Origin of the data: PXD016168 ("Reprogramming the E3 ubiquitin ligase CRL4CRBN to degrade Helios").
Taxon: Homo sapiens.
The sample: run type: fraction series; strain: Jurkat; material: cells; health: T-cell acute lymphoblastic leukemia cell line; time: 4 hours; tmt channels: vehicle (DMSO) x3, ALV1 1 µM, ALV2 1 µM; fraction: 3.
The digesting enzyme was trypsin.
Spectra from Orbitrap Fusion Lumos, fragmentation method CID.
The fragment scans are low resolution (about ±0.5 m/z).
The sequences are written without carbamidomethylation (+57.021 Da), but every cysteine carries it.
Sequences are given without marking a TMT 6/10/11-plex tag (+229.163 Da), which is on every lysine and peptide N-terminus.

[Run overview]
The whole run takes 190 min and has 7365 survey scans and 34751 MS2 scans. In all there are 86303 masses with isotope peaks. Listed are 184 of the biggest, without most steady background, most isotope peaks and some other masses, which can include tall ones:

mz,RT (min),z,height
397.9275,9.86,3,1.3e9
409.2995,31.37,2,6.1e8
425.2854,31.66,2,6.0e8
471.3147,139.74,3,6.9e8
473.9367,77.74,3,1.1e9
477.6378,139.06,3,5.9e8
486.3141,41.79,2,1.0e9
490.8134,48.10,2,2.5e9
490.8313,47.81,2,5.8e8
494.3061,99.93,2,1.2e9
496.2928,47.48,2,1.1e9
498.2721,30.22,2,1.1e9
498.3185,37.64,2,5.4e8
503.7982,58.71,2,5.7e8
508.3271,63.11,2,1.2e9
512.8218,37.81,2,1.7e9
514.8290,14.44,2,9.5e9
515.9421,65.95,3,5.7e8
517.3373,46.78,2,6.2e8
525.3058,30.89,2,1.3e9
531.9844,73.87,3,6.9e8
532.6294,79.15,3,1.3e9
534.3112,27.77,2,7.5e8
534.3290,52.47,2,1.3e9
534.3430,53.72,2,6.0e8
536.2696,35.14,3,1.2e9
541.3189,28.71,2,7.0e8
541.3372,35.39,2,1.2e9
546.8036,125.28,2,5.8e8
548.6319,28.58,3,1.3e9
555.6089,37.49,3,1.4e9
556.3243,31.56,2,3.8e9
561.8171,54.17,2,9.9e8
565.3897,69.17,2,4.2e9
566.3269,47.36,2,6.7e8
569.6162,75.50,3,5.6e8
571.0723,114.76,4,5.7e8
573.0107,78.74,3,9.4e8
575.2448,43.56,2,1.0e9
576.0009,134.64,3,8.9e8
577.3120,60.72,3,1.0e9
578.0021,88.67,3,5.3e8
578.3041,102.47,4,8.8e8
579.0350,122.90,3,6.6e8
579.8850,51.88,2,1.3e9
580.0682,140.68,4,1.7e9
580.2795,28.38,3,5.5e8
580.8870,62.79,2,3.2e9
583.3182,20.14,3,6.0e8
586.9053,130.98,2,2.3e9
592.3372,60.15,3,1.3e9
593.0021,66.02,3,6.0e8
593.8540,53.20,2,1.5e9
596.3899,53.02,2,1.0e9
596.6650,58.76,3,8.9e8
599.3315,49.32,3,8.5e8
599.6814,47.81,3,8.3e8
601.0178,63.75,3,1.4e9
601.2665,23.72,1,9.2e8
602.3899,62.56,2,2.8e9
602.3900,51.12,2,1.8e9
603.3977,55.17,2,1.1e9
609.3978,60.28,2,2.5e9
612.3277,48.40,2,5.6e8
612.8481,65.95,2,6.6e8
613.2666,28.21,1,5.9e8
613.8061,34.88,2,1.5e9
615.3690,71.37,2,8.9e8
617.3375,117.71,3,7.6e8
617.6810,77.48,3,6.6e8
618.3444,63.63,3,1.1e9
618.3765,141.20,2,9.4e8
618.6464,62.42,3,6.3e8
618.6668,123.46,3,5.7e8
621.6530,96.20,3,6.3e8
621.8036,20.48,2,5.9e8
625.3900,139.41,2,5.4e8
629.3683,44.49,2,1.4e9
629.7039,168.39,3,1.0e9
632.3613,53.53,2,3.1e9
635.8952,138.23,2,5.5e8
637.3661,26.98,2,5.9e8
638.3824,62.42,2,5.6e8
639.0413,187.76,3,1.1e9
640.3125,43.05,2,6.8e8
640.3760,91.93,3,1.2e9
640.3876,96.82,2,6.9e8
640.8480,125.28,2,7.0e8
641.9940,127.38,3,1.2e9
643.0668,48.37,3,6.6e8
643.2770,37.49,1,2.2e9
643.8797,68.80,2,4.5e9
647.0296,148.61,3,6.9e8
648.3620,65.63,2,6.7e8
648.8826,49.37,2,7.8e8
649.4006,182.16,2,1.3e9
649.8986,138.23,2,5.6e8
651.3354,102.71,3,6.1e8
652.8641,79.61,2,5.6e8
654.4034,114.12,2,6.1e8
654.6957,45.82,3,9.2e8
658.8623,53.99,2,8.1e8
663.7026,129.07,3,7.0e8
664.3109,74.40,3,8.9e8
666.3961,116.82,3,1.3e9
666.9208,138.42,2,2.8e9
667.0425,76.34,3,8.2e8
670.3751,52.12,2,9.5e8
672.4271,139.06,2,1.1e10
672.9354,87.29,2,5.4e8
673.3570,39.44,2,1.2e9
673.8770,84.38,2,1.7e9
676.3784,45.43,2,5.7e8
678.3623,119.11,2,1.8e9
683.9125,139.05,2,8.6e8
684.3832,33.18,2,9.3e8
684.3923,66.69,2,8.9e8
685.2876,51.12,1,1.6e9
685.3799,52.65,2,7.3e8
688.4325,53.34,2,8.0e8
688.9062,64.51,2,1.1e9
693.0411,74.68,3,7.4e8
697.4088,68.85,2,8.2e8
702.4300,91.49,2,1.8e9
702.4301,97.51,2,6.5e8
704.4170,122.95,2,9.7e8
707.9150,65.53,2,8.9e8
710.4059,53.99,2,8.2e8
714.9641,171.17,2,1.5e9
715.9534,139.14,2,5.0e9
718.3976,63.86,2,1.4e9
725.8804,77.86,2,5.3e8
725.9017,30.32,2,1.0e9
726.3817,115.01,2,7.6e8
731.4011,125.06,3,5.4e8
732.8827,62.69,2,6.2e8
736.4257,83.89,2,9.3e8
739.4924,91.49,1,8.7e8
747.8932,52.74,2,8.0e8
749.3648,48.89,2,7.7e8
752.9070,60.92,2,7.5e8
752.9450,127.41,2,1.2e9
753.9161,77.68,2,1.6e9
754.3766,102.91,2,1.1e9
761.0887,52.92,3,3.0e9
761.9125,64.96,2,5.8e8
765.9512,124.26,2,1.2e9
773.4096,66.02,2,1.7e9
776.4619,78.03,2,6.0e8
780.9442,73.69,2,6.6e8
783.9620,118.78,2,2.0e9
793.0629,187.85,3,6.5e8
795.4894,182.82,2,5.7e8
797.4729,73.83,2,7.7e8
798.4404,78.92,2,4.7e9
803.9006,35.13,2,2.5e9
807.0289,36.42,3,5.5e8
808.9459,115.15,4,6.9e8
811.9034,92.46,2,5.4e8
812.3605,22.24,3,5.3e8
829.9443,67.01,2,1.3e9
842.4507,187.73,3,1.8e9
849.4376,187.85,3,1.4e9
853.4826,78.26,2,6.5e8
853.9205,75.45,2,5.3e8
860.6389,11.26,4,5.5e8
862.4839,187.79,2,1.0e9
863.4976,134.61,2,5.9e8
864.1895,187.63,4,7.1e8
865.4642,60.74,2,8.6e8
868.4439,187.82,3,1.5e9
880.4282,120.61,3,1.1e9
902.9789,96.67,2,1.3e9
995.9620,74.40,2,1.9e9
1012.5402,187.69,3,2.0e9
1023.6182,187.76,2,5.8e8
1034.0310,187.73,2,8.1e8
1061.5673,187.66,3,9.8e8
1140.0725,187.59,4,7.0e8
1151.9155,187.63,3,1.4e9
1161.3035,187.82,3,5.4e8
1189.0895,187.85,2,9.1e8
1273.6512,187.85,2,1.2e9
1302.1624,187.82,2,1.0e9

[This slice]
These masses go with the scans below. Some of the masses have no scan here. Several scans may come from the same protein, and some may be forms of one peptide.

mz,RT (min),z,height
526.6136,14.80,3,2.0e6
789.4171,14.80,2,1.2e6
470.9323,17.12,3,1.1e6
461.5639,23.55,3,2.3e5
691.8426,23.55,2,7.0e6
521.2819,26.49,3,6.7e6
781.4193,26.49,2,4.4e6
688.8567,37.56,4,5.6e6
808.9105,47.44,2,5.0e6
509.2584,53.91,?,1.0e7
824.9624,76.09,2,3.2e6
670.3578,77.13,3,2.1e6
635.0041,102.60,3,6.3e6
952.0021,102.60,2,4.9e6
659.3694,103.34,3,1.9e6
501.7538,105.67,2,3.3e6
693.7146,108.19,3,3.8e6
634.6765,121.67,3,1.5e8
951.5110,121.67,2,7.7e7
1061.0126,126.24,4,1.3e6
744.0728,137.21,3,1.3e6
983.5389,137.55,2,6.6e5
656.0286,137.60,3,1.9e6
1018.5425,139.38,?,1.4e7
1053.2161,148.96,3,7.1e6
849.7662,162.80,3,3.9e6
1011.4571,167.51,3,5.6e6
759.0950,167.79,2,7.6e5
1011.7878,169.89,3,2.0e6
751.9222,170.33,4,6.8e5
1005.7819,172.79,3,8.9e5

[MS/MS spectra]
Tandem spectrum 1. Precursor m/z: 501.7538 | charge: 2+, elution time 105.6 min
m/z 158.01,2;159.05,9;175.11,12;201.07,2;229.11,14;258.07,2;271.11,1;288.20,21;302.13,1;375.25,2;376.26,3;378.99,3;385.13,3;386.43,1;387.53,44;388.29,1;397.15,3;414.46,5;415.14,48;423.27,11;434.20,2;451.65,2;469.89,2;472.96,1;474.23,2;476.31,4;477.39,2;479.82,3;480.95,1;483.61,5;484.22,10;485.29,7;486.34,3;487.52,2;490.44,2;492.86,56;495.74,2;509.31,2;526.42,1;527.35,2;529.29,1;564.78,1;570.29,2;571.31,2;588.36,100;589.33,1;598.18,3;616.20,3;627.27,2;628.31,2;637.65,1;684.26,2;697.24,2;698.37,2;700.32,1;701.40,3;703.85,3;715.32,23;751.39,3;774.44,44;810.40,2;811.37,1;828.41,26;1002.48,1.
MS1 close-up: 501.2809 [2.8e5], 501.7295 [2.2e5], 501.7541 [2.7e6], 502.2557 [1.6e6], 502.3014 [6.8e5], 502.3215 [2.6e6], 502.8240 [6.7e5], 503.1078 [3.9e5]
What each peak is: no assignments
Top hit: unassigned

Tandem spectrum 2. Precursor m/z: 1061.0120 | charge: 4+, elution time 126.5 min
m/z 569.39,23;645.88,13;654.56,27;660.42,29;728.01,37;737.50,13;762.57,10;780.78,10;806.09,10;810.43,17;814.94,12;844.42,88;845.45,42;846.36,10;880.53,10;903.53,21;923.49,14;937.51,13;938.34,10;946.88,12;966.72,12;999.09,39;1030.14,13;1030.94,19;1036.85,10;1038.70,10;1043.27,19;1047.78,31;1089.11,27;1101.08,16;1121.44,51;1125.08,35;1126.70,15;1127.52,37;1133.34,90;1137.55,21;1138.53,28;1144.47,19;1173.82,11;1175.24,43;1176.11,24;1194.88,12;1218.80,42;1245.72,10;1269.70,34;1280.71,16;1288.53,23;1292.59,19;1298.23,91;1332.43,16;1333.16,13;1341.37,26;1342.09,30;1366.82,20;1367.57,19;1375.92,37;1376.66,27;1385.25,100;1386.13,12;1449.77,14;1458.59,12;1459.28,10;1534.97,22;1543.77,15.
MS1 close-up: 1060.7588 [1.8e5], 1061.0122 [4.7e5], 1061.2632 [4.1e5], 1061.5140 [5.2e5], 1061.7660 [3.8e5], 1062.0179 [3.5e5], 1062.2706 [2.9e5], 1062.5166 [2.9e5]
What each peak is:
- y8, 810.43
- y9, 923.49
- y19(2+), 1030.94
- y22(2+), 1175.24
- y23(2+), 1218.80
- y26(2+), 1341.37
- y28(2+), 1458.59
- y33(3+), 1133.34
- b4, 660.42
- b6, 844.42
- b9, 1137.55
- b19(2+), 1047.78
- b25-H2O(2+), 1366.82
- b8 or b19-H2O(2+), 1038.70
- b25(2+) or y13, 1375.92
- b6+i, 845.45
Top hit: QSNTPSPPVSTFSSGTSTTSDIEVLDHESVISESSASSR isolated at M+1
Est. probability: 75%
Protein: TATA element modulatory factor (TMF1, P82094), if the peptide is right

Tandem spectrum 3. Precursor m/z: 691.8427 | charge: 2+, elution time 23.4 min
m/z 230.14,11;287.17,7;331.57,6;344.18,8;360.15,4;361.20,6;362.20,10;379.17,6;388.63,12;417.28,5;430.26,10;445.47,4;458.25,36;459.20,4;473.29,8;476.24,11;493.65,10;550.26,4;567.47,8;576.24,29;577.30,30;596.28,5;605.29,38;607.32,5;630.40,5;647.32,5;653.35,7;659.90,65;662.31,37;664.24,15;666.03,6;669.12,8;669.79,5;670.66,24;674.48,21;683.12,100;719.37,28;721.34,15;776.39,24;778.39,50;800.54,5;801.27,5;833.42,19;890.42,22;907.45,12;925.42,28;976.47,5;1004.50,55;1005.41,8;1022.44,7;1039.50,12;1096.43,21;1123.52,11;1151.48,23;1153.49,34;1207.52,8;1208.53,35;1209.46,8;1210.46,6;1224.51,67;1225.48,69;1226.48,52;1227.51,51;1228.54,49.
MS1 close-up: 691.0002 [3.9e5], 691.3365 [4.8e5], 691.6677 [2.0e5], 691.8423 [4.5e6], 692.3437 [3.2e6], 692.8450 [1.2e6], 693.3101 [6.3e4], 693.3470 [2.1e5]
What each peak is:
- y3, 379.17
- y5, 550.26
- y6, 607.32
- y7, 664.24
- y8, 721.34
- y9, 778.39
- y10, 925.42
- y11, 1039.50
- y12, 1096.43
- b1, 287.17
- b2, 344.18
- b3, 458.25
- b4, 605.29
- b5, 662.31
- b6, 719.37
- b7, 776.39
- b8, 833.42
- b9, 890.42
- b10, 1004.50
- b11, 1151.48
- b12, 1208.53
- y3-NH3, 362.20
- y4-NH3, 476.24
- y7-NH3, 647.32
- y10-H2O, 907.45
- y11-NH3, 1022.44
- a3, 430.26
- a4, 577.30
- a10, 976.47
- a11, 1123.52
- prec-H2O(2+), 683.12
- b3+i, 459.20
- b10+i, 1005.41
- b12+i, 1209.46
Top hit: GGNFGGGGGNFGR
Est. probability: 99%
Protein: Heterogeneous nuclear ribonucleoprotein A3 (HNRNPA3, P51991)

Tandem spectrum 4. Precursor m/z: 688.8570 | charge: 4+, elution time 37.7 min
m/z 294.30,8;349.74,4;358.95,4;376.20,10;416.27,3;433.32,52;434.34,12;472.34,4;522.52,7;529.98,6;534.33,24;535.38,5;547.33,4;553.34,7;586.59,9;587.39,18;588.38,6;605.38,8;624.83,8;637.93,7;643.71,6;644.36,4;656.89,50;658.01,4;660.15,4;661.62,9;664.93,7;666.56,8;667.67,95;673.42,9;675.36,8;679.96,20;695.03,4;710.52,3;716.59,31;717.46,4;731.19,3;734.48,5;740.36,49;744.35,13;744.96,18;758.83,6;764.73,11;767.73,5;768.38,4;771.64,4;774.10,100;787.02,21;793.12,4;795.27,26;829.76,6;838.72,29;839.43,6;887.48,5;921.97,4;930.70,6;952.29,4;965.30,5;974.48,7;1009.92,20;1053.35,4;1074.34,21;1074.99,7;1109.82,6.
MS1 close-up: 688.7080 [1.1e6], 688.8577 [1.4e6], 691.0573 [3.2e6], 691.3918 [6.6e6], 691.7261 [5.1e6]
What each peak is:
- y1, 376.20
- y2, 433.32
- y3, 534.33
- y4, 605.38
- y5, 734.48
- b8(2+), 586.59
- b11(2+), 744.35
- b12(2+), 795.27
- b13(2+), 838.72
- b18(2+), 1074.34
- y4-H2O, 587.39
- y12-H2O(2+), 673.42
- y2+i, 434.34
- y3+i, 535.38
Top hit: RQDSDLVQCGVTSPSSAEATGK isolated at M+1
Est. probability: 90%
Protein: Chromobox protein homolog 8 (CBX8, Q9HC52)

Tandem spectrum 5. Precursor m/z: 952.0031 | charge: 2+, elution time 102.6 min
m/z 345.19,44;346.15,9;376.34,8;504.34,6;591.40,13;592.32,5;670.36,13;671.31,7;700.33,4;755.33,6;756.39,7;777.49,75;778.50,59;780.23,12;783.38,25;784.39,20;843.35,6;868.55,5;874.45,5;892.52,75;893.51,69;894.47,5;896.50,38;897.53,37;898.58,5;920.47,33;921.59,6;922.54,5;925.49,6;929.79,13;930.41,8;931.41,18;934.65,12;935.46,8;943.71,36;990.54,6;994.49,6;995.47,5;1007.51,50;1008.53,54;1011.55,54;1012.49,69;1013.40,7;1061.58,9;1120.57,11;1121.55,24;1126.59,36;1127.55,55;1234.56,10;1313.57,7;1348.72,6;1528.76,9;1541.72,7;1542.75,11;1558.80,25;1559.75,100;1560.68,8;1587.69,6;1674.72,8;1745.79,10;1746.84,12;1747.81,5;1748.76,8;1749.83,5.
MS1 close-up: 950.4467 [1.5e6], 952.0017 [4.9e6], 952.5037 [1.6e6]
What each peak is:
- y1, 376.34
- y2, 504.34
- y3, 591.40
- y4, 777.49
- y5, 892.52
- y6, 1007.51
- y7, 1120.57
- y11, 1558.80
- y11(2+), 780.23
- b1, 345.19
- b4, 670.36
- b5, 783.38
- b6, 896.50
- b7, 1011.55
- b8, 1126.59
- y5-H2O, 874.45
- y6-NH3, 990.54
- y11-NH3, 1541.72
- b7-NH3, 994.49
- a5, 755.33
- a6, 868.55
- y3+i, 592.32
- b4+i, 671.31
Top hit: DPNNLLN(+0.98)DWSQK
Est. probability: 99%
Protein: 26S proteasome non-ATPase regulatory subunit 12 (PSMD12, O00232)

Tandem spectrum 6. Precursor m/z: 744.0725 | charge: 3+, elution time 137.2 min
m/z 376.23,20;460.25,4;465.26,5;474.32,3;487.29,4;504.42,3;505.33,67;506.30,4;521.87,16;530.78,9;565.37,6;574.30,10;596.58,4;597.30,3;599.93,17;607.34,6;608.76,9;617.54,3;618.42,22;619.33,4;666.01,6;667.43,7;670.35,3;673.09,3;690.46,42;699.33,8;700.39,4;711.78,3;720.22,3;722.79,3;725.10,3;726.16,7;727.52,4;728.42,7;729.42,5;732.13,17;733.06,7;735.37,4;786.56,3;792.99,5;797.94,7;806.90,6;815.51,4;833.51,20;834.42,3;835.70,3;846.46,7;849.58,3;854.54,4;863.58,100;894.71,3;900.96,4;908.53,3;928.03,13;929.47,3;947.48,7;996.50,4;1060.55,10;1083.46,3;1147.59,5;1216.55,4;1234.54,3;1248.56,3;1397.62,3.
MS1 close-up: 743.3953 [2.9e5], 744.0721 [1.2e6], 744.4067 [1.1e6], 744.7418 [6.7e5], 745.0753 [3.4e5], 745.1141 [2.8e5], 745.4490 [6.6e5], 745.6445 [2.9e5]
What each peak is:
- y1, 376.23
- y2, 505.33
- y3, 618.42
- y5, 833.51
- y6, 996.50
- b2, 460.25
- b3, 607.34
- b6, 846.46
- b7, 947.48
- b8, 1060.55
- b8(2+), 530.78
- b9, 1147.59
- b9(2+), 574.30
- b11(2+), 699.33
- b13(2+), 806.90
- b14(2+), 863.58
- b15(2+), 928.03
- y2-H2O, 487.29
- y5-H2O, 815.51
- b7-H2O, 929.47
- b8-H2O(2+), 521.87
- b10-H2O(2+), 608.76
- b11-H2O(2+), 690.46
- b13-H2O(2+), 797.94
- y2+i, 506.30
- y3+i, 619.33
- y5+i, 834.42
Top hit: TEFPAATLSSYSQIEK
Est. probability: 99%
Protein: Centrosome-associated protein ALMS1 (ALMS1, Q8TCU4)

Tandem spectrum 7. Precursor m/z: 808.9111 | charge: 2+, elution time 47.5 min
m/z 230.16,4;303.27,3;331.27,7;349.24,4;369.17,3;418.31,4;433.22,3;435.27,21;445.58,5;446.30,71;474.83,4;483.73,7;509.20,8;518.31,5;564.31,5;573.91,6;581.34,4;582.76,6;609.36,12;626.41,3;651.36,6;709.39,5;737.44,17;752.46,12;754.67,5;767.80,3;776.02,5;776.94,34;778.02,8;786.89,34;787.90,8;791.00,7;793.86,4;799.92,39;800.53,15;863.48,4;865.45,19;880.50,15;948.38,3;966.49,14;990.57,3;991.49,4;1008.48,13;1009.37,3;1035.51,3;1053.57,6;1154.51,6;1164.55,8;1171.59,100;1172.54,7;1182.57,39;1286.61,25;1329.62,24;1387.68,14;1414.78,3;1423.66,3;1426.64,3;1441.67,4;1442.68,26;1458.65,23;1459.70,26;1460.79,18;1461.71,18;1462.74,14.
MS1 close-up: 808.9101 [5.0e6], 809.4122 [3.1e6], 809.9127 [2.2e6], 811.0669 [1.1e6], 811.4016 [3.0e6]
What each peak is:
- y3, 435.27
- y4, 564.31
- y5, 651.36
- y6, 752.46
- y7, 880.50
- y8, 1008.48
- y9, 1171.59
- y10, 1286.61
- b1, 331.27
- b2, 446.30
- b3, 609.36
- b4, 737.44
- b5, 865.45
- b6, 966.49
- b7, 1053.57
- b8, 1182.57
- b9, 1329.62
- b10, 1442.68
- y7-NH3, 863.48
- y8-H2O, 990.57
- y8-NH3, 991.49
- b6-H2O, 948.38
- b7-H2O, 1035.51
- b8-H2O, 1164.55
- a1, 303.27
- a3, 581.34
- a4, 709.39
- a10, 1414.78
- prec-H2O(2+), 799.92
- y8+i, 1009.37
- y9+i, 1172.54
Top hit: TDYQQTSEFIR
Est. probability: 99%
Protein: Cleavage and polyadenylation specificity factor subunit 3 (CPSF3, Q9UKF6)

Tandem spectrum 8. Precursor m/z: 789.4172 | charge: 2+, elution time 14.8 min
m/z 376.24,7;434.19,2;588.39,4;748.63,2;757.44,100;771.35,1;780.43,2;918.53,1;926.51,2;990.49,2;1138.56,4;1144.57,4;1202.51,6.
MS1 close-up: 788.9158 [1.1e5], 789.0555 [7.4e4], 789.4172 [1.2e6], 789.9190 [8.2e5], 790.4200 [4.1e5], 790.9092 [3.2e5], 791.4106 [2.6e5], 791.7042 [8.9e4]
What each peak is:
- y1, 376.24
- y3, 588.39
- y8, 1144.57
- b2, 434.19
- b7, 990.49
- b9, 1202.51
Top hit: GM(+15.99)PETTQPDK
Est. probability: 90%
Protein: BAG family molecular chaperone regulator 3 (BAG3, O95817)

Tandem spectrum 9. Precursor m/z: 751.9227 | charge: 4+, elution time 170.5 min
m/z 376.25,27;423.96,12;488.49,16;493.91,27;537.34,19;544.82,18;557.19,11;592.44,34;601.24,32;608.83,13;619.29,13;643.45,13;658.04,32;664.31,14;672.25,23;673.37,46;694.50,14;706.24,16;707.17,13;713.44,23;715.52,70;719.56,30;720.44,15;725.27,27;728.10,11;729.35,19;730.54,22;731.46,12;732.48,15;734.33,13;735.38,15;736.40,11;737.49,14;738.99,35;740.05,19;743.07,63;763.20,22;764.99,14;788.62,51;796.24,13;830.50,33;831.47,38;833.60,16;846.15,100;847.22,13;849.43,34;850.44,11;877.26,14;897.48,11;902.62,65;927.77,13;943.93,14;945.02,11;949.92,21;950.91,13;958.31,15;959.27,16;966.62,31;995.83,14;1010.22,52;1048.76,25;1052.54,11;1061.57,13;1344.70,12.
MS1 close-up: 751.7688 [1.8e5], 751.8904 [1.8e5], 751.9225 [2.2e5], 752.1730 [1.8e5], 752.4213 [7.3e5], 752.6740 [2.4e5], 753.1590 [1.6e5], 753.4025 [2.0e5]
What each peak is:
- y1, 376.25
- y3(2+), 423.96
- y4(2+), 488.49
- y5(2+), 544.82
- y7(2+), 673.37
- y8(2+), 738.99
- y9(2+), 788.62
- y10(2+), 846.15
- y11(2+), 902.62
- y12(2+), 966.62
- y13(2+), 1010.22
- y14(3+), 719.56
- y16(3+), 796.24
- b3, 619.29
- b5, 849.43
- b6(2+), 493.91
- b7(2+), 537.34
- b9(2+), 658.04
- b11(2+), 764.99
- b12(2+), 830.50
- b14(2+), 959.27
- b5-H2O, 831.47
- b8(2+) or b3-H2O, 601.24
- b10(2+) or y2-H2O, 715.52
- b5+i, 850.44
Top hit: LFETEHSQLDVMEQLELKK
Est. probability: 99%
Protein: Negative elongation factor C/D (NELFCD, Q8IXH7)

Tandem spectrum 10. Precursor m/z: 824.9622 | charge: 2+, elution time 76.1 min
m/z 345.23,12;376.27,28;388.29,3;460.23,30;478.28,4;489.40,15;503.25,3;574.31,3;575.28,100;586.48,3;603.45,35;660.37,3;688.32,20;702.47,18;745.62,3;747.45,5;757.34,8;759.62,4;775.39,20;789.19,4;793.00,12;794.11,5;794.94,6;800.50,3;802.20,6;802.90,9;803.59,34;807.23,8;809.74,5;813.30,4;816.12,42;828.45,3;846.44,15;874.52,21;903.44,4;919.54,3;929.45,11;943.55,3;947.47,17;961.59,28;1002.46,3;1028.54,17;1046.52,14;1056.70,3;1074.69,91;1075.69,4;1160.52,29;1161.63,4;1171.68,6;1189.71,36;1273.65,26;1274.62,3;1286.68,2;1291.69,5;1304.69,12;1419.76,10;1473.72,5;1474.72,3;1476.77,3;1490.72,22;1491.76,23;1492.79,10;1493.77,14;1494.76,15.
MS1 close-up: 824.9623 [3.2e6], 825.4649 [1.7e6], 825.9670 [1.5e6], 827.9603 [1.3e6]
What each peak is:
- y1, 376.27
- y2, 489.40
- y3, 603.45
- y4, 702.47
- y5, 803.59
- y6, 874.52
- y7, 961.59
- y8, 1074.69
- y9, 1189.71
- y10, 1304.69
- b1, 345.23
- b2, 460.23
- b3, 575.28
- b4, 688.32
- b5, 775.39
- b6, 846.44
- b7, 947.47
- b8, 1046.52
- b9, 1160.52
- b10, 1273.65
- y7-H2O, 943.55
- y8-H2O, 1056.70
- y9-H2O, 1171.68
- y10-H2O, 1286.68
- b5-H2O, 757.34
- b6-H2O, 828.45
- b7-H2O, 929.45
- b8-H2O, 1028.54
- a4, 660.37
- a5, 747.45
- a7, 919.54
- prec-H2O(2+), 816.12
- y8+i, 1075.69
- b9+i, 1161.63
- b10+i, 1274.62
Top hit: DDDLSATVNIK
Est. probability: 99%
Protein: Centrosome-associated protein ALMS1 (ALMS1, Q8TCU4)

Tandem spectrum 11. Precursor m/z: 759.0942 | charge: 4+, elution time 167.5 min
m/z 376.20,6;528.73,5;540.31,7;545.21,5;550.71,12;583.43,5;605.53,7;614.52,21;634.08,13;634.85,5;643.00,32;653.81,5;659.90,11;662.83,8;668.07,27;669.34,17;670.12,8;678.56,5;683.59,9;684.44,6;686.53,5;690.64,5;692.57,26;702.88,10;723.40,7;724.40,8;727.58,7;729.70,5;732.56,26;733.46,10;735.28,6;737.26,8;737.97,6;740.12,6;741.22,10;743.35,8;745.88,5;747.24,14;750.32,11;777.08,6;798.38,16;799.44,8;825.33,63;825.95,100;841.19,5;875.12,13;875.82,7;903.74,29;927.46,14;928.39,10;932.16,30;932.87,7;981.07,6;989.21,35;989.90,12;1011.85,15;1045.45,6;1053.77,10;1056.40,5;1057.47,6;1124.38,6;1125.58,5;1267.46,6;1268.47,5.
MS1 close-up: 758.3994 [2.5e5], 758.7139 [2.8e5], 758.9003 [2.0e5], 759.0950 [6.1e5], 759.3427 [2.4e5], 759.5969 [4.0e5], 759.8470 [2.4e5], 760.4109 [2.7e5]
What each peak is:
- y6, 724.40
- y12(2+), 668.07
- y13(2+), 732.56
- y14(2+), 825.33
- y14(3+), 550.71
- y15(2+), 875.12
- y16(2+), 903.74
- y17(2+), 932.16
- y18(2+), 989.21
- y18(3+), 659.90
- y19(2+), 1053.77
- y19(3+), 702.88
- b2, 540.31
- b3, 669.34
- b4, 798.38
- b5, 927.46
- b8(2+), 614.52
- b9(2+), 643.00
- b9-NH3, 1267.46
- b4+i, 799.44
- b5+i, 928.39
- b9-NH3+i, 1268.47
Top hit: FYEEEENGGVWEGFGDFSPTDVHR isolated at M+1
Est. probability: 80%
Not ruled out: FYEEEEN(+0.98)GGVWEGFGDFSPTDVHR 15%
Protein: Nuclear factor NF-kappa-B p105 subunit (NFKB1, P19838)

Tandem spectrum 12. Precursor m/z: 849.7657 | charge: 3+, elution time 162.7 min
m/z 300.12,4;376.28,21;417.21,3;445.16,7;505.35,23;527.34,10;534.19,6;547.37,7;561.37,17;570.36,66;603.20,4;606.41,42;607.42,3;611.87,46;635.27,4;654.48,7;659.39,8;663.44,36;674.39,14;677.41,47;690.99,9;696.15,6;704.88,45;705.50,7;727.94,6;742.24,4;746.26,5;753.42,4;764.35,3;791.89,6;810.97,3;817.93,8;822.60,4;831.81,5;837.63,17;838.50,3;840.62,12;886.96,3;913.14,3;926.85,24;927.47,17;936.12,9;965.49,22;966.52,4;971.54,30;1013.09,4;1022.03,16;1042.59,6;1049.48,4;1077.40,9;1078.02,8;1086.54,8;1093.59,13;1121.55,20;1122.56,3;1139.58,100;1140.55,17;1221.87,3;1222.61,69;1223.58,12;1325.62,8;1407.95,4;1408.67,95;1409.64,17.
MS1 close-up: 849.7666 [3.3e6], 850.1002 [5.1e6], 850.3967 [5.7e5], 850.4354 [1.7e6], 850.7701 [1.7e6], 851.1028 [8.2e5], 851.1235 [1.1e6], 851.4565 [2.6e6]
What each peak is:
- y1, 376.28
- y2, 505.35
- y3, 606.41
- y4, 677.41
- y5, 840.62
- y6, 927.47
- y7, 1042.59
- y8, 1139.58
- y8(2+), 570.36
- y9, 1325.62
- y9(2+), 663.44
- y10(2+), 727.94
- y11(2+), 791.89
- b3, 527.34
- b4, 674.39
- b6, 965.49
- b7, 1093.59
- b8, 1222.61
- b8(2+), 611.87
- b9, 1408.67
- b9(2+), 704.88
- b10(2+), 753.42
- b11(2+), 810.97
- b13(2+), 936.12
- b14(2+), 971.54
- b15(2+), 1022.03
- b16(2+), 1086.54
- y4-H2O, 659.39
- y8-H2O, 1121.55
- y8-H2O(2+), 561.37
- y9-H2O(2+), 654.48
- b13-H2O(2+), 926.85
- b15-H2O(2+), 1013.09
- y3+i, 607.42
- b6+i, 966.52
- y8+i, 1140.55
- b8+i, 1223.58
- b9+i, 1409.64
Top hit: PSIFYQQEWPDSYATEK
Est. probability: 99%
Protein: Centrosome-associated protein ALMS1 (ALMS1, Q8TCU4)

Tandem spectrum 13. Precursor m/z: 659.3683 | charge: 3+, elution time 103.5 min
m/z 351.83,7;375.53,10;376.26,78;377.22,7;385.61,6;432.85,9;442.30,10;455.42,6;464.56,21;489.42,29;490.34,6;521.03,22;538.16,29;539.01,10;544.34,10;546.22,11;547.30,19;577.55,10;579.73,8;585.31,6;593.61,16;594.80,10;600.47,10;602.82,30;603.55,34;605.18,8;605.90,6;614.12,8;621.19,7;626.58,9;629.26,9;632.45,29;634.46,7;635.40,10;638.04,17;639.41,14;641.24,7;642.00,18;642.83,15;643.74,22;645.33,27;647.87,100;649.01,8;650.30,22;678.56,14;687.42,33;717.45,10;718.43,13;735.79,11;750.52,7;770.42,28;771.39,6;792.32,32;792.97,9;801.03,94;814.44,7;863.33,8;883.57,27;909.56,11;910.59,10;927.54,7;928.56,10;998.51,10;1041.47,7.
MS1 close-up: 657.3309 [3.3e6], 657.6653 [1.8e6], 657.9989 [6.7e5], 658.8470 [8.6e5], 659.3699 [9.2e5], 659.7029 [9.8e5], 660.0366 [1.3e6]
What each peak is:
- y1, 376.26
- y2, 489.42
- y3, 603.55
- y4, 750.52
- y5(2+), 432.85
- y7(2+), 547.30
- b3, 544.34
- b5, 770.42
- b6, 883.57
- b6(2+), 442.30
- b7, 998.51
- b9(2+), 614.12
- b10(2+), 687.42
- b12(2+), 801.03
- b4-H2O, 639.41
- b10-H2O(2+), 678.56
- y1+i, 377.22
- y2+i, 490.34
- b5+i, 771.39
Top hit: AENLLLDNNM(+15.99)NIK
Est. probability: 99%
Protein: Serine/threonine-protein kinase SIK2 (SIK2, Q9H0K1)

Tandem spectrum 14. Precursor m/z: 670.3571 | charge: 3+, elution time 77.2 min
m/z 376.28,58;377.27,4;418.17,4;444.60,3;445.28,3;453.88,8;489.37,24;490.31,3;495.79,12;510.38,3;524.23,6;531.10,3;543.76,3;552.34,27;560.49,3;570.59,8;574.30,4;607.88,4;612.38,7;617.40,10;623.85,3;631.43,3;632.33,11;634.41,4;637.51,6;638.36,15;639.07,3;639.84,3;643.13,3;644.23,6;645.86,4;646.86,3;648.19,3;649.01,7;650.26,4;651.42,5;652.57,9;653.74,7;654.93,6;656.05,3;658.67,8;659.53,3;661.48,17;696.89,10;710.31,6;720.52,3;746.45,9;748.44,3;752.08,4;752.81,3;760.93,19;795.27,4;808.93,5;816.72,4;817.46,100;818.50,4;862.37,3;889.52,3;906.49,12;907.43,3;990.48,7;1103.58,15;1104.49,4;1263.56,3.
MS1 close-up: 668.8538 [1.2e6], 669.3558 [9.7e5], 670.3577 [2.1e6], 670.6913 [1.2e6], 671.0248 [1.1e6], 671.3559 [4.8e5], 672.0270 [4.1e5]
What each peak is:
- y1, 376.28
- y2, 489.37
- y3, 617.40
- y4, 746.45
- y5, 906.49
- y5(2+), 453.88
- y6(2+), 510.38
- y8(2+), 631.43
- b4, 661.48
- b5, 748.44
- b6, 862.37
- b7, 990.48
- b7(2+), 495.79
- b8, 1103.58
- b8(2+), 552.34
- b9, 1263.56
- b9(2+), 632.33
- b10(2+), 696.89
- b11(2+), 760.93
- b12(2+), 817.46
- y1+i, 377.27
- y2+i, 490.31
- y5+i, 907.43
- b8+i, 1104.49
Top hit: VMNSSNQLCEQLK
Est. probability: 99%
Protein: Enhancer of filamentation 1 (NEDD9, Q14511)

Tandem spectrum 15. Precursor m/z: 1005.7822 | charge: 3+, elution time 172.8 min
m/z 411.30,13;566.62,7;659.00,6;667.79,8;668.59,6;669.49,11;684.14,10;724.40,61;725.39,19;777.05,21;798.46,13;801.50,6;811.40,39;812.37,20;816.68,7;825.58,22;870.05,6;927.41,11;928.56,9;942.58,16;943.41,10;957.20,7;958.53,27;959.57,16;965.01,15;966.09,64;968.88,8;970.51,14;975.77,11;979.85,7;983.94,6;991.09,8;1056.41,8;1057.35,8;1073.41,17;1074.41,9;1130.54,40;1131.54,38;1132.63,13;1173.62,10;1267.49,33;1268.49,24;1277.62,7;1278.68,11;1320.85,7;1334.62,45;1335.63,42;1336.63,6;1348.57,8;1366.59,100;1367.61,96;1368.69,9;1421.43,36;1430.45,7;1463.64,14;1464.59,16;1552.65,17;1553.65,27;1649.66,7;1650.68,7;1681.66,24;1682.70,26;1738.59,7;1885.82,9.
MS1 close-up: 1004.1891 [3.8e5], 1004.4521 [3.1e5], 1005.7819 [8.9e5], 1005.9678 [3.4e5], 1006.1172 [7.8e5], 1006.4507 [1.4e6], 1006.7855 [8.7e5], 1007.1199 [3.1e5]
What each peak is:
- y3, 411.30
- y6, 724.40
- y7, 811.40
- y8, 958.53
- y9, 1073.41
- y10, 1130.54
- y11, 1277.62
- y12, 1334.62
- y12(2+), 667.79
- y13, 1463.64
- y14, 1649.66
- y14(2+), 825.58
- b4, 798.46
- b5, 927.41
- b9, 1267.49
- b10, 1366.59
- b11, 1552.65
- b12, 1681.66
- b13, 1738.59
- b13(2+), 870.05
- b14, 1885.82
- b23(2+), 1421.43
- y12-H2O(2+), 659.00
- b10-H2O, 1348.57
- b11(2+) or y21-H2O(3+), 777.05
- y6+i, 725.39
- y7+i, 812.37
- y8+i, 959.57
- y9+i, 1074.41
- b9+i, 1268.49
- y12+i, 1335.63
- b10+i, 1367.61
- y13+i, 1464.59
- y14+i, 1650.68
- b12+i, 1682.70
Top hit: FYEEEEN(-17.03)GGVWEGFGDFSPTDVHR
Est. probability: 70%
Protein: Nuclear factor NF-kappa-B p105 subunit (NFKB1, P19838), if the peptide is right

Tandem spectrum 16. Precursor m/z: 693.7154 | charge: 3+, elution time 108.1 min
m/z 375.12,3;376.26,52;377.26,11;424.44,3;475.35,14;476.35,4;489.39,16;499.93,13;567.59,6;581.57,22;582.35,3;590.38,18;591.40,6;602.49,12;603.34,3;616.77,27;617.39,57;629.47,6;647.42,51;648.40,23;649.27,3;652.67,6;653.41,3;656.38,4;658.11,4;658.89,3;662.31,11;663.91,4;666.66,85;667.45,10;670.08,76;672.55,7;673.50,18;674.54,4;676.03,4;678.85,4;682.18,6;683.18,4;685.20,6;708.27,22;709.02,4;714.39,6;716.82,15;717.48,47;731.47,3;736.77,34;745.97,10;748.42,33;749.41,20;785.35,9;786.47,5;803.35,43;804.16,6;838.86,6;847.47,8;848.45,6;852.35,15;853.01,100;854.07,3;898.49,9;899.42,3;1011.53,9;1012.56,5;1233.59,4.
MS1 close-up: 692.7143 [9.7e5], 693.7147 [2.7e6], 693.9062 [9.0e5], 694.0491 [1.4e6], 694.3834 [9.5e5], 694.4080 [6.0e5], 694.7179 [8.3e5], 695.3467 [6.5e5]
What each peak is:
- y1, 376.26
- y2, 475.35
- y3, 590.38
- y4, 647.42
- y5, 748.42
- y6, 847.47
- y6(2+), 424.44
- y10(2+), 672.55
- b7(2+), 499.93
- b8(2+), 581.57
- b9(2+), 616.77
- b10(2+), 666.66
- b11(2+), 716.82
- b13(2+), 803.35
- b14(2+), 852.35
- y4-H2O, 629.47
- y5-NH3, 731.47
- y1+i, 377.26
- y2+i, 476.35
- y3+i, 591.40
- y4+i, 648.40
- y5+i, 749.41
Top hit: HANALFDYAVTGDVK
Est. probability: 99%
Protein: Nuclear factor NF-kappa-B p105 subunit (NFKB1, P19838)

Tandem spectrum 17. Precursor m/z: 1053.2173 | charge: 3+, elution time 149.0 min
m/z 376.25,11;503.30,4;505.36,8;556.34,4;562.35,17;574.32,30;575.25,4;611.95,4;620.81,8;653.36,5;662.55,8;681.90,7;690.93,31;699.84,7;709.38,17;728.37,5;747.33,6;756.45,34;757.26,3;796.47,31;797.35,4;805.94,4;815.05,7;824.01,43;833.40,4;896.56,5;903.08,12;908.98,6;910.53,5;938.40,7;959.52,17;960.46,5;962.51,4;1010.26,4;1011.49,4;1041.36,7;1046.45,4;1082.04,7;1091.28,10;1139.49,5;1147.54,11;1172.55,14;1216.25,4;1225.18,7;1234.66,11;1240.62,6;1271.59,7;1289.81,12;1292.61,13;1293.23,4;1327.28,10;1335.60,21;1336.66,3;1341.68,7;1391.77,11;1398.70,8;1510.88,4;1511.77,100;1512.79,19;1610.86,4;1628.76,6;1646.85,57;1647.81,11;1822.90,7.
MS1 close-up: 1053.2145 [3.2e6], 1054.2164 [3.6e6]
What each peak is:
- y1, 376.25
- y2, 505.36
- y3, 562.35
- y4, 709.38
- y5, 796.47
- y6, 959.52
- y7, 1046.45
- y8, 1147.54
- y9, 1234.66
- y10, 1335.60
- y13, 1646.85
- y13(2+), 824.01
- y15(2+), 908.98
- y17(2+), 1010.26
- y23(2+), 1292.61
- b3, 503.30
- b4, 574.32
- b6, 728.37
- b8, 896.56
- b10, 1139.49
- b11, 1240.62
- b11(2+), 620.81
- b12, 1341.68
- b13, 1398.70
- b13(2+), 699.84
- b14, 1511.77
- b14(2+), 756.45
- b17, 1822.90
- b18(2+), 962.51
- b23(2+), 1225.18
- b25(2+), 1327.28
- b26(2+), 1391.77
- y13-H2O(2+), 815.05
- b4-H2O, 556.34
- b5-H2O, 653.36
- b13-H2O(2+), 690.93
- b17-H2O(2+), 903.08
- b21-H2O(2+), 1091.28
- b22-H2O(2+), 1172.55
- b24-H2O(2+), 1289.81
- b4+i, 575.25
- y5+i, 797.35
- y6+i, 960.46
- y10+i, 1336.66
- b14+i, 1512.79
- y13+i, 1647.81
Top hit: VSSAPGPADQTTGIPTITSTSYSFGEK
Est. probability: 99%
Protein: Centrosome-associated protein ALMS1 (ALMS1, Q8TCU4)

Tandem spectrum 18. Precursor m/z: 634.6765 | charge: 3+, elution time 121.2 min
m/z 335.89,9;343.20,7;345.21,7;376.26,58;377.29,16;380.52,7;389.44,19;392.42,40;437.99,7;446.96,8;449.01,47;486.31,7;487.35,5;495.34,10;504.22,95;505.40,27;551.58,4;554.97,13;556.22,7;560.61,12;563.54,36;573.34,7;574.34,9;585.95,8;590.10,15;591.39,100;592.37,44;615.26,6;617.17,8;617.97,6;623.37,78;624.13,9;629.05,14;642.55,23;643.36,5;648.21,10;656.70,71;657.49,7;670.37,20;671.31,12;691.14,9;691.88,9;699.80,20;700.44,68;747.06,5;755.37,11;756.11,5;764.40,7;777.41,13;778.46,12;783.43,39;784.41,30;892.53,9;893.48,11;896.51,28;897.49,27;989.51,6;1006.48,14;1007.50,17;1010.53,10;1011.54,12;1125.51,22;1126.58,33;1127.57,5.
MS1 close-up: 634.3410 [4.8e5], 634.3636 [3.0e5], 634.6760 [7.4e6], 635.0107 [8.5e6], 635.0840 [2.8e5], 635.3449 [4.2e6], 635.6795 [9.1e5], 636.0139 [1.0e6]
Against scan 5, this peptide measures about 0.98 Da lighter. Recurring here: scan 5's b1, b4, b5, b6, y1, y3, y4 and y5.
What each peak is:
- y1, 376.26
- y3, 591.39
- y4, 777.41
- y4(2+), 389.44
- y5, 892.53
- y5(2+), 446.96
- y6, 1006.48
- y7(2+), 560.61
- y8(2+), 617.17
- b1, 345.21
- b4, 670.37
- b5, 783.43
- b5(2+), 392.42
- b6, 896.51
- b6(2+), 449.01
- b7, 1010.53
- b8, 1125.51
- b8(2+), 563.54
- b9(2+), 656.70
- b10(2+), 699.80
- y2-H2O, 486.31
- y3-H2O, 573.34
- y3-NH3, 574.34
- y6-NH3, 989.51
- y2 or y6(2+), 504.22
- prec-H2O(3+), 629.05
- y1+i, 377.29
- y3+i, 592.37
Top hit: DPNNLLNDWSQK
Est. probability: 99%
Protein: 26S proteasome non-ATPase regulatory subunit 12 (PSMD12, O00232)

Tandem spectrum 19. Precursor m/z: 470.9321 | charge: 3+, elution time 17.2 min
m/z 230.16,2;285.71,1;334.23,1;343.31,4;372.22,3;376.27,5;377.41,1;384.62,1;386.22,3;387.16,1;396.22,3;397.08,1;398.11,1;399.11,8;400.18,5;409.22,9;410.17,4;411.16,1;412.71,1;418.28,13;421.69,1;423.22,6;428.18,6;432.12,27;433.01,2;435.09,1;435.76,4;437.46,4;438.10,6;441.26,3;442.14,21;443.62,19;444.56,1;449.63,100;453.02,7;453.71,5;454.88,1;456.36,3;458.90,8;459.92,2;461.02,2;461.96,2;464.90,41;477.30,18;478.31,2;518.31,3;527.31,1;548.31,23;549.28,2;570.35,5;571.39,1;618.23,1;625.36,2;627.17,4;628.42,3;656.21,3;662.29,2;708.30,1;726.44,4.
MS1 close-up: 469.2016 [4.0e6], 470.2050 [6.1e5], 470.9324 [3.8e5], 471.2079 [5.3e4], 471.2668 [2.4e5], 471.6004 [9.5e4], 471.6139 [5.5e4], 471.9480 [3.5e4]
What each peak is:
- y1, 376.27
- y2, 477.30
- y3, 548.31
- y4(2+), 343.31
- b3, 625.36
- b4, 726.44
- b5(2+), 432.12
- b7(2+), 518.31
- prec-H2O(3+), 464.90
- y1+i, 377.41
- y3+i, 549.28
Top hit: TFM(+15.99)THATK
Est. probability: 99%
Protein: Cleavage and polyadenylation specificity factor subunit 3 (CPSF3, Q9UKF6)

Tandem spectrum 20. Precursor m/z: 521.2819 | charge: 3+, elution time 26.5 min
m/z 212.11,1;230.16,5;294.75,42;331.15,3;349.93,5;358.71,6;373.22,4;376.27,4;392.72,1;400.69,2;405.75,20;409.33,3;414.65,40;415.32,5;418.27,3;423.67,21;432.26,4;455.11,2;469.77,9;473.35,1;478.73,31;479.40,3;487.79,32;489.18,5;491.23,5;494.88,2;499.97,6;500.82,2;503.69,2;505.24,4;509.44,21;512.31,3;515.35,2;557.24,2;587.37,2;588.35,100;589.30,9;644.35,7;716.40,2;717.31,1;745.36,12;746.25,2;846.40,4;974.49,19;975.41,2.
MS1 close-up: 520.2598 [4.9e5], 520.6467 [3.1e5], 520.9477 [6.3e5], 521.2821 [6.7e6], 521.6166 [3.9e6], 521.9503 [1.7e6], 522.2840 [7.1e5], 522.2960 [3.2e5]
Compared with scan 8, the neutral mass is about 16.00 Da lighter. The peaks in common include that scan's y1 and y3. Shifted by that mass: scan 8's b2 to 418.27, b7 to 974.49.
What each peak is:
- y1, 376.27
- y2, 491.23
- y3, 588.35
- y3(2+), 294.75
- y4, 716.40
- y4(2+), 358.71
- y5(2+), 409.33
- b2, 418.27
- b4, 644.35
- b5, 745.36
- b5(2+), 373.22
- b6, 846.40
- b6(2+), 423.67
- b7, 974.49
- b7(2+), 487.79
- b6-H2O(2+), 414.65
- b7-H2O(2+), 478.73
- y3+i, 589.30
- y4+i, 717.31
- b5+i, 746.25
- b7+i, 975.41
Top hit: GMPETTQPDK
Est. probability: 99%
Protein: BAG family molecular chaperone regulator 3 (BAG3, O95817)

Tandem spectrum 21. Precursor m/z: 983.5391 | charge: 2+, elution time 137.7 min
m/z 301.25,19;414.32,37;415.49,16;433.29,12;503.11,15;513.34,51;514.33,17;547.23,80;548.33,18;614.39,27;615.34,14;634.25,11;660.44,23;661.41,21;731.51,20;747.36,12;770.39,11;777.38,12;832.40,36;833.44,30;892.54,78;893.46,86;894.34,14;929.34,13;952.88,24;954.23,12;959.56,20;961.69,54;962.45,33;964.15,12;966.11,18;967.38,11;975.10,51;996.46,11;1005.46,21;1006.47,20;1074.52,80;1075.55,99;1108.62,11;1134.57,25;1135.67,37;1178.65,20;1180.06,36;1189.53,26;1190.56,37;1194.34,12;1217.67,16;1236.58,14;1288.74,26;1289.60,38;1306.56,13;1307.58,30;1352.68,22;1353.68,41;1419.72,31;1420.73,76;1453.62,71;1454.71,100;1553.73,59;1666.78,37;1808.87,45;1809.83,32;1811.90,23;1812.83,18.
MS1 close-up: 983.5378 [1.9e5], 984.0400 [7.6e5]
What each peak is:
- y5, 547.23
- y6, 660.44
- y7, 731.51
- y8, 832.40
- y10, 1074.52
- y11, 1189.53
- y12, 1352.68
- y13, 1453.62
- b1, 301.25
- b2, 414.32
- b3, 513.34
- b4, 614.39
- b5, 777.38
- b6, 892.54
- b7, 1005.46
- b8, 1134.57
- b10, 1306.56
- b11, 1419.72
- b9-H2O, 1217.67
- b10-H2O, 1288.74
- b3+i, 514.33
- y5+i, 548.33
- b4+i, 615.34
Top hit: ALVTYDLETAIPSSTR
Est. probability: 99%
Protein: Serine-protein kinase ATM (ATM, Q13315)

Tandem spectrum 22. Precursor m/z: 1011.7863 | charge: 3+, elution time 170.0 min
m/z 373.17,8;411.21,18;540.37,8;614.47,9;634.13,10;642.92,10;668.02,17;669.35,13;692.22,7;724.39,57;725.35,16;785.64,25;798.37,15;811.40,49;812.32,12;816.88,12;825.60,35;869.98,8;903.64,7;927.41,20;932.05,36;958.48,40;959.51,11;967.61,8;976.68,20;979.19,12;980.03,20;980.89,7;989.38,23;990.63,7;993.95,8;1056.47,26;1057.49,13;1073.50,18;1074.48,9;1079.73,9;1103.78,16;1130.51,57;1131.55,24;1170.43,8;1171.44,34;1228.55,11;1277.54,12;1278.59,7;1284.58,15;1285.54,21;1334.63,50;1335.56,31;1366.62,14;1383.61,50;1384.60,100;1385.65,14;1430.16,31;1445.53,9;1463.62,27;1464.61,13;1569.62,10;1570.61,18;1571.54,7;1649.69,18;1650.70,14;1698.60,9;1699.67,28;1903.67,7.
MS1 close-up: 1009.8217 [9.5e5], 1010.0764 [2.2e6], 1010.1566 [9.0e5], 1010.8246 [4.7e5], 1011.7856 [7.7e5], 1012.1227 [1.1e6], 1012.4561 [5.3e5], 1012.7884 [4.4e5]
What each peak is:
- y3, 411.21
- y6, 724.39
- y7, 811.40
- y8, 958.48
- y9, 1073.50
- y10, 1130.51
- y11, 1277.54
- y12, 1334.63
- y12(2+), 668.02
- y13, 1463.62
- y14, 1649.69
- y14(2+), 825.60
- y16(2+), 903.64
- y17(2+), 932.05
- y18(2+), 989.38
- b2, 540.37
- b3, 669.35
- b4, 798.37
- b5, 927.41
- b6, 1056.47
- b7, 1171.44
- b8, 1228.55
- b9, 1285.54
- b10, 1384.60
- b11, 1570.61
- b12, 1699.67
- b14, 1903.67
- b23(2+), 1430.16
- b10-H2O, 1366.62
- b13-H2O(2+), 869.98
- y6+i, 725.35
- y7+i, 812.32
- y8+i, 959.51
- b6+i, 1057.49
- y9+i, 1074.48
- y10+i, 1131.55
- y11+i, 1278.59
- y12+i, 1335.56
- b10+i, 1385.65
- y13+i, 1464.61
- b11+i, 1571.54
- y14+i, 1650.70
Top hit: FYEEEEN(+0.98)GGVWEGFGDFSPTDVHR
Est. probability: 95%
Protein: Nuclear factor NF-kappa-B p105 subunit (NFKB1, P19838)

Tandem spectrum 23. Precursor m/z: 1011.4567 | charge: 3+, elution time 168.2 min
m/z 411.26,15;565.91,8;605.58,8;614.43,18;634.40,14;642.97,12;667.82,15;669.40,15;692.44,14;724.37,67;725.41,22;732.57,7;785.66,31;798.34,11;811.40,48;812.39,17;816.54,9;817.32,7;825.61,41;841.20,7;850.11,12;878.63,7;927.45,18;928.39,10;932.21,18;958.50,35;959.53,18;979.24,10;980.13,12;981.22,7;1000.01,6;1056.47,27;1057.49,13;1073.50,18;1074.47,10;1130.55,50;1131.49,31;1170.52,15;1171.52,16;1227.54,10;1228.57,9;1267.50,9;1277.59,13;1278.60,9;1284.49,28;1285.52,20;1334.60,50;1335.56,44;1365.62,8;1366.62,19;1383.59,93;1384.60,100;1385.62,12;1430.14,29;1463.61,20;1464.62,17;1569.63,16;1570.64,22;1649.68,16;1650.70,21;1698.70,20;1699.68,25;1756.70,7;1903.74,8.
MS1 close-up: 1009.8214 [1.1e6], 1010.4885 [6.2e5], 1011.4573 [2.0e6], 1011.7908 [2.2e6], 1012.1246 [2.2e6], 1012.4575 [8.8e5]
Relative to scan 22, this peptide measures about 0.99 Da lighter. Shared peaks include scan 22's y10, y11, y12, y12(2+), y13, y14, y14(2+) and y17(2+).
What each peak is:
- y3, 411.26
- y6, 724.37
- y7, 811.40
- y8, 958.50
- y9, 1073.50
- y10, 1130.55
- y10(2+), 565.91
- y11, 1277.59
- y12, 1334.60
- y12(2+), 667.82
- y13, 1463.61
- y13(2+), 732.57
- y14, 1649.68
- y14(2+), 825.61
- y17(2+), 932.21
- b3, 669.40
- b4, 798.34
- b5, 927.45
- b6, 1056.47
- b7, 1170.52
- b8, 1227.54
- b8(2+), 614.43
- b9, 1284.49
- b9(2+), 642.97
- b10, 1383.59
- b10(2+), 692.44
- b11, 1569.63
- b12, 1698.70
- b12(2+), 850.11
- b13(2+), 878.63
- y14-H2O(2+), 816.54
- b9-NH3, 1267.50
- b10-H2O, 1365.62
- b10-NH3, 1366.62
- y18-H2O(2+) or b15(2+), 980.13
- y6+i, 725.41
- y7+i, 812.39
- b5+i, 928.39
- y8+i, 959.53
- b6+i, 1057.49
- y9+i, 1074.47
- y10+i, 1131.49
- b8+i, 1228.57
- y11+i, 1278.60
- b9+i, 1285.52
- y12+i, 1335.56
- b10+i, 1384.60
- y13+i, 1464.62
- y14+i, 1650.70
- b12+i, 1699.68
Top hit: FYEEEENGGVWEGFGDFSPTDVHR
Est. probability: 99%
Protein: Nuclear factor NF-kappa-B p105 subunit (NFKB1, P19838)

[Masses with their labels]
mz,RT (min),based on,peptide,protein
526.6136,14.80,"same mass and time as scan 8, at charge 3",GM(+15.99)PETTQPDK,BAG3
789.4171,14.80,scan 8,GM(+15.99)PETTQPDK,BAG3
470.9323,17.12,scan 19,TFM(+15.99)THATK,CPSF3
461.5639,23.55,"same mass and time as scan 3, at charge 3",GGNFGGGGGNFGR,HNRNPA3
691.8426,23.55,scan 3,GGNFGGGGGNFGR,HNRNPA3
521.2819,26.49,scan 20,GMPETTQPDK,BAG3
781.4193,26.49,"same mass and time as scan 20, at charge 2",GMPETTQPDK,BAG3
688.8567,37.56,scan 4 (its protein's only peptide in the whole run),RQDSDLVQCGVTSPSSAEATGK isolated at M+1,CBX8 (rests on one peptide)
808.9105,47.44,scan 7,TDYQQTSEFIR,CPSF3
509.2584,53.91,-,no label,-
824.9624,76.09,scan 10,DDDLSATVNIK,ALMS1
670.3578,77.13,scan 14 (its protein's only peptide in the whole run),VMNSSNQLCEQLK,NEDD9 (rests on one peptide)
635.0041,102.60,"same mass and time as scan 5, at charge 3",DPNNLLN(+0.98)DWSQK,PSMD12
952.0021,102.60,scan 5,DPNNLLN(+0.98)DWSQK,PSMD12
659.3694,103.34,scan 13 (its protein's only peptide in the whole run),AENLLLDNNM(+15.99)NIK,SIK2 (rests on one peptide)
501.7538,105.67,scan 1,no label,-
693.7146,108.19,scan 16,HANALFDYAVTGDVK,NFKB1
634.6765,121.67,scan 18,DPNNLLNDWSQK,PSMD12
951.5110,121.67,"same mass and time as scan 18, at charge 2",DPNNLLNDWSQK,PSMD12
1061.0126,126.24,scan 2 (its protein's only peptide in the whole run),QSNTPSPPVSTFSSGTSTTSDIEVLDHESVISESSASSR isolated at M+1 (uncertain),"TMF1, if the peptide is right (rests on one peptide)"
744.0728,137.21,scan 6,TEFPAATLSSYSQIEK,ALMS1
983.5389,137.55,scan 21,ALVTYDLETAIPSSTR,ATM
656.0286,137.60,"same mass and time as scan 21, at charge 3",ALVTYDLETAIPSSTR,ATM
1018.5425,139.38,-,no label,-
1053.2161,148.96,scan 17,VSSAPGPADQTTGIPTITSTSYSFGEK,ALMS1
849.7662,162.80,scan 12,PSIFYQQEWPDSYATEK,ALMS1
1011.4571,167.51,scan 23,FYEEEENGGVWEGFGDFSPTDVHR,NFKB1
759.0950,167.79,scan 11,FYEEEENGGVWEGFGDFSPTDVHR isolated at M+1 (uncertain),NFKB1
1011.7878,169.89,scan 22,FYEEEEN(+0.98)GGVWEGFGDFSPTDVHR,NFKB1
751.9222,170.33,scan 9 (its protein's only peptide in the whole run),LFETEHSQLDVMEQLELKK,NELFCD (rests on one peptide)
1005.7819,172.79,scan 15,FYEEEEN(-17.03)GGVWEGFGDFSPTDVHR (uncertain),"NFKB1, if the peptide is right"

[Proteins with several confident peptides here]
- Scans 6, 10, 12 and 17: 4 peptides of Centrosome-associated protein ALMS1 (ALMS1, Q8TCU4). These scans cover residues 1009-1025, 1550-1576, 2009-2024 and 3321-3331 of its 4168 residues.
- Scans 7 and 19: 2 peptides of Cleavage and polyadenylation specificity factor subunit 3 (CPSF3, Q9UKF6). These scans cover residues 93-100 and 397-407 of its 684 residues.
- Scans 11, 16, 22 and 23: 2 peptides of Nuclear factor NF-kappa-B p105 subunit (NFKB1, P19838). These scans cover residues 284-307 and 512-526 of its 968 residues. Scan 15 may belong here too.